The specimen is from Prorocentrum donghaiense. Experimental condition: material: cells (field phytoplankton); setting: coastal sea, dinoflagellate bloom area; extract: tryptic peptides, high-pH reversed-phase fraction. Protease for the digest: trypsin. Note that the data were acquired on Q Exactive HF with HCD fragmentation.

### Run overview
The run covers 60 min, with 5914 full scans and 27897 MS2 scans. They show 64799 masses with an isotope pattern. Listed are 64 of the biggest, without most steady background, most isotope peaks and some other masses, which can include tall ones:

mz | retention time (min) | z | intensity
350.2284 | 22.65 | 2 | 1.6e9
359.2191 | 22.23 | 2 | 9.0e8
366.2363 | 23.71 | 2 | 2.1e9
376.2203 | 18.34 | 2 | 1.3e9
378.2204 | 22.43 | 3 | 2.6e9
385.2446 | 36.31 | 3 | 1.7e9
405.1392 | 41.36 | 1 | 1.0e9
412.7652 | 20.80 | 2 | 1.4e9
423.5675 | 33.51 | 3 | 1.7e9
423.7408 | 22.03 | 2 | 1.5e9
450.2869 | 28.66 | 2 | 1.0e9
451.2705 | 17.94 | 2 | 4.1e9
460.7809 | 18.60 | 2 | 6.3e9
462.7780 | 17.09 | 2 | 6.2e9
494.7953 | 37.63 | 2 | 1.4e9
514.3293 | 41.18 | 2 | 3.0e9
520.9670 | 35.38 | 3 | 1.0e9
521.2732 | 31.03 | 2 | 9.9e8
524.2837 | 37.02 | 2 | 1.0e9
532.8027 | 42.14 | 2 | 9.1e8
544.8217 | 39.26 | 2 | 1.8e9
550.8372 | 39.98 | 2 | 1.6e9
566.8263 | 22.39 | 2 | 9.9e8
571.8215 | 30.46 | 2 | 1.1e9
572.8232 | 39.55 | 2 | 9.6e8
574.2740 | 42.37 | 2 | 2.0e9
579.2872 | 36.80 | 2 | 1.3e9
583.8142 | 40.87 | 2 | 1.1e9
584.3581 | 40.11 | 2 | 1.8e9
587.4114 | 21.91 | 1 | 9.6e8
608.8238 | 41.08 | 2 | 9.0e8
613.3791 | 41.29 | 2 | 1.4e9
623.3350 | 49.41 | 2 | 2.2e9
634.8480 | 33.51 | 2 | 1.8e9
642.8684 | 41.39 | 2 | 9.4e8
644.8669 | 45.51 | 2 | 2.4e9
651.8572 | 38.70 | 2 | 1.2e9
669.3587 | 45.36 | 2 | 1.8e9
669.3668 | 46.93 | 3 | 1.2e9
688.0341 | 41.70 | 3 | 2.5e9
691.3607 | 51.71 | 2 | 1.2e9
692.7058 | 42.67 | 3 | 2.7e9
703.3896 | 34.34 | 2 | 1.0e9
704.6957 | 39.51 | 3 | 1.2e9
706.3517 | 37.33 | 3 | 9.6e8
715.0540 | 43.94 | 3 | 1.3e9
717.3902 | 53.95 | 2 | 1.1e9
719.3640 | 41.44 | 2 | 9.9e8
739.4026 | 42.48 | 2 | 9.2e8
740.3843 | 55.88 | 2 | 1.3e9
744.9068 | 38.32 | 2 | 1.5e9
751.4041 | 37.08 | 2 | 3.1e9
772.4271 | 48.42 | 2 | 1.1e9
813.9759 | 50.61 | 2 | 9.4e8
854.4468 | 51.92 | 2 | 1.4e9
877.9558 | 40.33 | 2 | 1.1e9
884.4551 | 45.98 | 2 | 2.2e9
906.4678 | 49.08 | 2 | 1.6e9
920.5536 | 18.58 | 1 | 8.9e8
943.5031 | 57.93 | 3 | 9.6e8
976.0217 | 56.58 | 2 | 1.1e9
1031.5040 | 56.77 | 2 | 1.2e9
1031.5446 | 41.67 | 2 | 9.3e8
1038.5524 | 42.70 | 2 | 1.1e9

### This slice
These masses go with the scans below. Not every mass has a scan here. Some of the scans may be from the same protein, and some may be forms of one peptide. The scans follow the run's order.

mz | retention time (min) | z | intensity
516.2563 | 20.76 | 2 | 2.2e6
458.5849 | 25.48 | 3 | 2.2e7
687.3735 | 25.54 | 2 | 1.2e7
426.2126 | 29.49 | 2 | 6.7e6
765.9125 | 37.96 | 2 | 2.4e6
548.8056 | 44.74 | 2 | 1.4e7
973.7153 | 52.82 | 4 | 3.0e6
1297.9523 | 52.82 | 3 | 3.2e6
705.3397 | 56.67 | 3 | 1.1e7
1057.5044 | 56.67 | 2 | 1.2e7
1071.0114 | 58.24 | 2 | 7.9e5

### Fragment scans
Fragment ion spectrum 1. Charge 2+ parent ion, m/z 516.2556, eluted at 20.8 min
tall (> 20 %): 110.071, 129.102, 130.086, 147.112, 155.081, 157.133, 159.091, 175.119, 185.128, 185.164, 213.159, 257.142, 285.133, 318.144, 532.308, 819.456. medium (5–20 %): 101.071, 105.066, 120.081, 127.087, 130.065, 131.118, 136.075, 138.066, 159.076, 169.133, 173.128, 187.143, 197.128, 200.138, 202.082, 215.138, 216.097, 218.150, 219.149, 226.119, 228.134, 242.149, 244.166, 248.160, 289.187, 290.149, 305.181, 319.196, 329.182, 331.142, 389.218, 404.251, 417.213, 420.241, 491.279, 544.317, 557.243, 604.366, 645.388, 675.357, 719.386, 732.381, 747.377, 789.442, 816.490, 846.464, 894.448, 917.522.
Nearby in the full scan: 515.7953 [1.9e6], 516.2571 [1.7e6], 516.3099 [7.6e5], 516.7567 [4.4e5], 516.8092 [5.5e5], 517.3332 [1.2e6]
Interpreted peaks: 147.112 = y_1, 218.150 = y_2, 289.187 = y_3, 747.377 = y_7, 894.448 = y_8, 285.133 = b_2, 557.243 = b_5, 129.102 = y_1-H2O, 130.086 = y_1-NH3, 200.138 = y_2-H2O, 257.142 = a_2, 110.071 = imm(H), 120.081 = imm(F), 159.091 = imm(W)
First choice: HFGTNWAAK (prob. 99%)
Protein: Uncharacterized protein (PCOR1329_LOCUS37390, A0ABN9TBT5, Prorocentrum cordatum)

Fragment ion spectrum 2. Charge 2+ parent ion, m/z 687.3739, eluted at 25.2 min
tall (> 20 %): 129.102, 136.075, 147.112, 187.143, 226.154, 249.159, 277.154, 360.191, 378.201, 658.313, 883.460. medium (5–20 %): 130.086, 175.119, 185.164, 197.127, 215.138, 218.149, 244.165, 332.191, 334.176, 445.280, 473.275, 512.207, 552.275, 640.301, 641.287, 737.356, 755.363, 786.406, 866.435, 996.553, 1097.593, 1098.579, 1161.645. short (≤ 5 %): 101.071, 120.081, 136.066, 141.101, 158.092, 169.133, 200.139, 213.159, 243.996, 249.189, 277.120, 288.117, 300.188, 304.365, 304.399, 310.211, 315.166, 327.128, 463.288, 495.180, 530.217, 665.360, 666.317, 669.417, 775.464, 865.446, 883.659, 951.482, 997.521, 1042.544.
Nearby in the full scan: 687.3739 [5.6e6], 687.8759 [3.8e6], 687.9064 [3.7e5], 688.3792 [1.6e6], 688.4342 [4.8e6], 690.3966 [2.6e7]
Interpreted peaks: 147.112 = y_1, 218.149 = y_2, 332.191 = y_3, 658.313 = y_6, 786.406 = y_7, 883.460 = y_8, 1097.593 = y_10, 277.154 = b_2, 378.201 = b_3, 1042.544 = b_9, 129.102 = y_1-H2O, 130.086 = y_1-NH3, 200.139 = y_2-H2O, 315.166 = y_3-NH3, 640.301 = y_6-H2O, 641.287 = y_6-NH3, 865.446 = y_8-H2O, 866.435 = y_8-NH3, 360.191 = b_3-H2O, 473.275 = b_4-H2O, 249.159 = a_2, 187.143 = internal-LT-CO, 197.127 = internal-LT-H2O, 215.138 = internal-LT, 226.154 = internal-PK, 327.128 = internal-PND, 512.207 = internal-PNDNA, 552.275 = internal-PKPND, 666.317 = internal-PKPNDN, 136.075 = imm(Y)
First choice: YLTLPKPNDNAK (prob. 99%)
Protein: Uncharacterized protein (PCOR1329_LOCUS83085, A0ABN9YA23, Prorocentrum cordatum)

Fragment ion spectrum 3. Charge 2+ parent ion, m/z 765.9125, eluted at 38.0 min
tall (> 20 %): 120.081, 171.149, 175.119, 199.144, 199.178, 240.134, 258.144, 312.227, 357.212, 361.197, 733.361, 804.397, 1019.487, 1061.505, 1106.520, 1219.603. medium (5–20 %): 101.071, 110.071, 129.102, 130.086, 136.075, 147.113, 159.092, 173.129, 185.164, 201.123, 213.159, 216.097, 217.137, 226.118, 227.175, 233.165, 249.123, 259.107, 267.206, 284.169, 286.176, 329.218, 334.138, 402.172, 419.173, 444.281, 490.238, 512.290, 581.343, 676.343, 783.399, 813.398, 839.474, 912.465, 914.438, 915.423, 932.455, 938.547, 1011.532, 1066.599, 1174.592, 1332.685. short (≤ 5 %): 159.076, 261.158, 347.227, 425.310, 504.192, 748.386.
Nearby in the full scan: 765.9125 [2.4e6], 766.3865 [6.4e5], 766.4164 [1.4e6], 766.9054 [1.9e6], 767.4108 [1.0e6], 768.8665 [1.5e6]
Interpreted peaks: 175.119 = y_1, 361.197 = y_2, 490.238 = y_3, 676.343 = y_5, 733.361 = y_6, 804.397 = y_7, 932.455 = y_8, 1019.487 = y_9, 1106.520 = y_10, 1219.603 = y_11, 1332.685 = y_12, 199.144 = b_2, 312.227 = b_3, 425.310 = b_4, 914.438 = y_8-H2O, 915.423 = y_8-NH3, 171.149 = a_2, 173.129 = internal-IS-CO, 185.164 = internal-VI-CO, 199.178 = internal-II-CO, 201.123 = internal-IS, 213.159 = internal-VI, 216.097 = internal-SQ, 227.175 = internal-II, 101.071 = imm(Q), 159.092 = imm(W)
First choice: VVIISSQAGSVEWR (prob. 90%)
Protein: Uncharacterized protein (PCOR1329_LOCUS2640, A0ABN9PFY8, Prorocentrum cordatum)

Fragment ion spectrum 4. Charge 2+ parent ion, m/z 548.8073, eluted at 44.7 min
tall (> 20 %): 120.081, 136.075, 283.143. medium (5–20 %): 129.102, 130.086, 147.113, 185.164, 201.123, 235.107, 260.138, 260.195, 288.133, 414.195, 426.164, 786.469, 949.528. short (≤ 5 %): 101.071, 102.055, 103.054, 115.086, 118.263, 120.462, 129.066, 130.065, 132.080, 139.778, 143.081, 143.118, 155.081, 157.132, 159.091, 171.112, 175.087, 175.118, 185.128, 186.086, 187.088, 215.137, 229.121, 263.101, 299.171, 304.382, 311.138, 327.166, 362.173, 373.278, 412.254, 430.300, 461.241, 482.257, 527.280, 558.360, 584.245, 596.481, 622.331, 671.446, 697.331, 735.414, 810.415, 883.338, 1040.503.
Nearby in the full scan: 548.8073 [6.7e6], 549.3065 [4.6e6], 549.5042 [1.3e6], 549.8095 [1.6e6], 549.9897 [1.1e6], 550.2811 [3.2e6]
Interpreted peaks: 147.113 = y_1, 260.195 = y_2, 373.278 = y_3, 430.300 = y_4, 558.360 = y_5, 671.446 = y_6, 786.469 = y_7, 949.528 = y_8, 311.138 = b_2, 426.164 = b_3, 129.102 = y_1-H2O, 130.086 = y_1-NH3, 283.143 = a_2, 143.118 = internal-GL-CO, 171.112 = internal-GL, 186.086 = internal-QG, 299.171 = internal-IQG, 412.254 = internal-IQGL, 414.195 = internal-DIQG, 101.071 = imm(Q), 120.081 = imm(F), 136.075 = imm(Y)
First choice: FYDIQGLLK (prob. 99%)
Protein: adenine phosphoribosyltransferase (PCOR1329_LOCUS19881, A0ABN9RGG5, Prorocentrum cordatum)

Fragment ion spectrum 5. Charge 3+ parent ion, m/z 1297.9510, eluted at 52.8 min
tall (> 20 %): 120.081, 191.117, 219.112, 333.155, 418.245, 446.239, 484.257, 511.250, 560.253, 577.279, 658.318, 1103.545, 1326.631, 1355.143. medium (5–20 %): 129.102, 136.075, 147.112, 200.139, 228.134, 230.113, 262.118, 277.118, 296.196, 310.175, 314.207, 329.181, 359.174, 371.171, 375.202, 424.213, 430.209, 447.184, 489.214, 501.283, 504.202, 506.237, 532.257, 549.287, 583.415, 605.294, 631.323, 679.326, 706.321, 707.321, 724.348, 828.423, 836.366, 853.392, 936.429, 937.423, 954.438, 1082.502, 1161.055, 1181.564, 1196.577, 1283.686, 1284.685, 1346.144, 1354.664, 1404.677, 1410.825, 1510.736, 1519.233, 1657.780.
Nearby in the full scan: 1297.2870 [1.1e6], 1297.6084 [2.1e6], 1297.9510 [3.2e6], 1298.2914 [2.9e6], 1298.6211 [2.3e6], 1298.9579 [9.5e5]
Interpreted peaks: 147.112 = y_1, 310.175 = y_2, 511.250 = y_4, 658.318 = y_5, 828.423 = y_7, 1354.664 = y_12, 1103.545 = y_20 2+, 1161.055 = y_21 2+, 1196.577 = y_22 2+, 1326.631 = y_24 2+, 1355.143 = y_25 2+, 1404.677 = y_26 2+, 1519.233 = y_28 2+, 219.112 = b_2, 333.155 = b_3, 446.239 = b_4, 577.279 = b_5, 724.348 = b_6, 853.392 = b_7, 954.438 = b_8, 1082.502 = b_9, 1181.564 = b_10, 129.102 = y_1-H2O, 1346.144 = y_25-H2O 2+, 560.253 = b_5-NH3, 707.321 = b_6-NH3, 836.366 = b_7-NH3, 936.429 = b_8-H2O, 191.117 = a_2, 418.245 = a_4, 549.287 = a_5, 200.139 = internal-NL-CO, 228.134 = internal-NL, 230.113 = internal-TQ, 262.118 = internal-FN, 277.118 = internal-FQ(+0.98), 329.181 = internal-TQV, 359.174 = internal-NLM, 375.202 = internal-FNL, 447.184 = internal-PYAD, 120.081 = imm(F), 136.075 = imm(Y)
First choice: AFNLMFQ(+0.98)TQVGPYADSGSTSYLRPETAQGIFSNYK selected as M+2 (prob. 90%)
Protein: glycine--tRNA ligase (PCOR1329_LOCUS76937, A0ABN9XI67, Prorocentrum cordatum)

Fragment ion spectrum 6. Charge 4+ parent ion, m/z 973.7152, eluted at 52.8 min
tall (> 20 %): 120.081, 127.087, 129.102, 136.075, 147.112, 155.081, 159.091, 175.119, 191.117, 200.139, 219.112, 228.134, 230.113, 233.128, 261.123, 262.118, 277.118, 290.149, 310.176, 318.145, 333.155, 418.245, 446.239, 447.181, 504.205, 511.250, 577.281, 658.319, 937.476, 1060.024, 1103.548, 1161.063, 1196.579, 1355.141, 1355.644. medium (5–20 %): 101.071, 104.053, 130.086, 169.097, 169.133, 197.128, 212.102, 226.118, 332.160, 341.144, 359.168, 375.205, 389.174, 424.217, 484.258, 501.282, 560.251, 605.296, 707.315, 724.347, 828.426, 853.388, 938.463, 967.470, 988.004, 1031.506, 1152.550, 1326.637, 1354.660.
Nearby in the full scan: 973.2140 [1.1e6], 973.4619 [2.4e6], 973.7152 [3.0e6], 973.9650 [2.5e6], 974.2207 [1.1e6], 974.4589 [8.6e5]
Interpreted peaks: 147.112 = y_1, 310.176 = y_2, 424.217 = y_3, 511.250 = y_4, 658.319 = y_5, 828.426 = y_7, 1354.660 = y_12, 937.476 = y_16 2+, 988.004 = y_17 2+, 1031.506 = y_18 2+, 1060.024 = y_19 2+, 1103.548 = y_20 2+, 1161.063 = y_21 2+, 1196.579 = y_22 2+, 1326.637 = y_24 2+, 1355.141 = y_25 2+, 219.112 = b_2, 333.155 = b_3, 446.239 = b_4, 577.281 = b_5, 724.347 = b_6, 853.388 = b_7, 129.102 = y_1-H2O, 130.086 = y_1-NH3, 938.463 = y_8-H2O, 1152.550 = y_21-NH3 2+, 560.251 = b_5-NH3, 707.315 = b_6-NH3, 191.117 = a_2, 418.245 = a_4, 127.087 = internal-GP-CO, 155.081 = internal-GP, 200.139 = internal-NL-CO, 212.102 = internal-TQ-H2O, 228.134 = internal-NL, 230.113 = internal-TQ, 233.128 = internal-PY-CO, 261.123 = internal-PY, 262.118 = internal-FN, 277.118 = internal-FQ(+0.98), 318.145 = internal-GPY, 332.160 = internal-PYA, 375.205 = internal-FNL, 101.071 = imm(Q), 104.053 = imm(M), 120.081 = imm(F), 136.075 = imm(Y), 1355.644 = y_25 2+ M+1
First choice: AFNLMFQ(+0.98)TQVGPYADSGSTSYLRPETAQGIFSNYK selected as M+2 (prob. 60%); else AFNLMFQTQVGPYADSGSTSYLRPETAQGIFSNYK selected as M+3 (prob. 15%); else AFNLMFQTQ(+0.98)VGPYADSGSTSYLRPETAQGIFSNYK selected as M+2 (prob. 15%)
The extra dalton could be deamidation or an isotope peak.
Protein: glycine--tRNA ligase (PCOR1329_LOCUS76937, A0ABN9XI67, Prorocentrum cordatum)

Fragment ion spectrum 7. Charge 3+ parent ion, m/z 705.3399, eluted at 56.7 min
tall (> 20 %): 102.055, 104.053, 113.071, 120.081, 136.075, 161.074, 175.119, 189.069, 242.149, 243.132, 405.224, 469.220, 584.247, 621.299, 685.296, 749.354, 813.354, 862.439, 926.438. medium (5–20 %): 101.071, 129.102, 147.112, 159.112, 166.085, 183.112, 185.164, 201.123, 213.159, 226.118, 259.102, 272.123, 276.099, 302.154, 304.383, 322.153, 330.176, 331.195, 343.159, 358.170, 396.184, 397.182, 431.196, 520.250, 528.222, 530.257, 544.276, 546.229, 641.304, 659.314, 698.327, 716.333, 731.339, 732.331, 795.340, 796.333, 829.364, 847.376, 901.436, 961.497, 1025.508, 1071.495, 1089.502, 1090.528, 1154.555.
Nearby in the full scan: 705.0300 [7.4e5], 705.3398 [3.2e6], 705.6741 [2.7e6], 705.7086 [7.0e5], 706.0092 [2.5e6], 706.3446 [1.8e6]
Interpreted peaks: 175.119 = y_1, 322.153 = y_2, 469.220 = y_3, 584.247 = y_4, 685.296 = y_5, 813.354 = y_6, 926.438 = y_7, 1025.508 = y_8, 1154.555 = y_9, 189.069 = b_2, 276.099 = b_3, 546.229 = b_7, 659.314 = b_8, 716.333 = b_9, 847.376 = b_10, 1089.502 = b_12, 405.224 = y_3-CH4SO, 520.250 = y_4-CH4SO, 621.299 = y_5-CH4SO, 749.354 = y_6-CH4SO, 795.340 = y_6-H2O, 796.333 = y_6-NH3, 862.439 = y_7-CH4SO, 528.222 = b_7-H2O, 641.304 = b_8-H2O, 698.327 = b_9-H2O, 829.364 = b_10-H2O, 1071.495 = b_12-H2O, 161.074 = a_2, 185.164 = internal-VI-CO, 213.159 = internal-VI, 242.149 = internal-IQ, 243.132 = internal-LE, 259.102 = internal-SGGG, 302.154 = internal-IGM, 431.196 = internal-GMLE, 101.071 = imm(Q), 102.055 = imm(E), 104.053 = imm(M), 120.081 = imm(F)
First choice: GMSGGGVIGMLEVIQTDFM(+15.99)R (prob. 99%)
Protein: Uncharacterized protein (PCOR1329_LOCUS37099, A0ABN9TAG7, Prorocentrum cordatum)

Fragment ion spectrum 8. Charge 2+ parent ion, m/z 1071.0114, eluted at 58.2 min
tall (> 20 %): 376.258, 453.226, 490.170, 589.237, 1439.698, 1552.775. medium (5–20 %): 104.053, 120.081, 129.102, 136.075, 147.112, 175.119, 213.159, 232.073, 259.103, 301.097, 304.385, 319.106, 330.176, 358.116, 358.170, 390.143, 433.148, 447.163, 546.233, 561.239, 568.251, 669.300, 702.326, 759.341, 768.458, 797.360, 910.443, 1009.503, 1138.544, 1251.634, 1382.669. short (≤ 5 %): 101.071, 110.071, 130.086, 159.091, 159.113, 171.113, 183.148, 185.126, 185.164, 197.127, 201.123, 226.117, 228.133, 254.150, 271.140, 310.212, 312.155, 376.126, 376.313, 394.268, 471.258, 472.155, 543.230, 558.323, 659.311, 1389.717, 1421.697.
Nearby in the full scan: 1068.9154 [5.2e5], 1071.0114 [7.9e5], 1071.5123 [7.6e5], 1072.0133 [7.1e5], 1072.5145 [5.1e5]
Interpreted peaks: 175.119 = y_1, 453.226 = y_3, 568.251 = y_4, 669.300 = y_5, 797.360 = y_6, 910.443 = y_7, 1009.503 = y_8, 1138.544 = y_9, 1251.634 = y_10, 1382.669 = y_11, 1439.698 = y_12, 1552.775 = y_13, 232.073 = b_2, 319.106 = b_3, 376.126 = b_4, 433.148 = b_5, 490.170 = b_6, 589.237 = b_7, 702.326 = b_8, 759.341 = b_9, 1421.697 = y_12-H2O, 301.097 = b_3-H2O, 358.116 = b_4-H2O, 472.155 = b_6-H2O, 561.239 = a_7, 171.113 = internal-IG, 185.164 = internal-VI-CO, 213.159 = internal-VI, 259.103 = internal-SGGG, 271.140 = internal-GGGV, 101.071 = imm(Q), 104.053 = imm(M), 120.081 = imm(F)
First choice: (+43.01)-GMSGGGVIGMLEVIQTDFMR (prob. 90%)
Protein: Uncharacterized protein (PCOR1329_LOCUS37099, A0ABN9TAG7, Prorocentrum cordatum)

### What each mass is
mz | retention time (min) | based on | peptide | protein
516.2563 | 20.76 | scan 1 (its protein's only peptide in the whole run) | HFGTNWAAK | Uncharacterized protein (A0ABN9TBT5) (rests on one peptide)
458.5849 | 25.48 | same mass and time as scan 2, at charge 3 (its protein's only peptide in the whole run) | YLTLPKPNDNAK | Uncharacterized protein (A0ABN9YA23) (rests on one peptide)
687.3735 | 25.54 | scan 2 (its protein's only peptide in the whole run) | YLTLPKPNDNAK | Uncharacterized protein (A0ABN9YA23) (rests on one peptide)
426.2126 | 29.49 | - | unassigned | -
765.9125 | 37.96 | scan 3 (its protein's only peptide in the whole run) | VVIISSQAGSVEWR | Uncharacterized protein (A0ABN9PFY8) (rests on one peptide)
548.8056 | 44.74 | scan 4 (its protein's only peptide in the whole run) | FYDIQGLLK | adenine phosphoribosyltransferase (A0ABN9RGG5) (rests on one peptide)
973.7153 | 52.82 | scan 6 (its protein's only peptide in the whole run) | AFNLMFQ(+0.98)TQVGPYADSGSTSYLRPETAQGIFSNYK selected as M+2 (uncertain) | glycine--tRNA ligase (A0ABN9XI67) (rests on one peptide)
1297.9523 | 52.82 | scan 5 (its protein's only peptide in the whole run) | AFNLMFQ(+0.98)TQVGPYADSGSTSYLRPETAQGIFSNYK selected as M+2 | glycine--tRNA ligase (A0ABN9XI67) (rests on one peptide)
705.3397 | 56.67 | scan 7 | GMSGGGVIGMLEVIQTDFM(+15.99)R | Uncharacterized protein (A0ABN9TAG7)
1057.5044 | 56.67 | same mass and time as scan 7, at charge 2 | GMSGGGVIGMLEVIQTDFM(+15.99)R | Uncharacterized protein (A0ABN9TAG7)
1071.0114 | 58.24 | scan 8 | (+43.01)-GMSGGGVIGMLEVIQTDFMR | Uncharacterized protein (A0ABN9TAG7)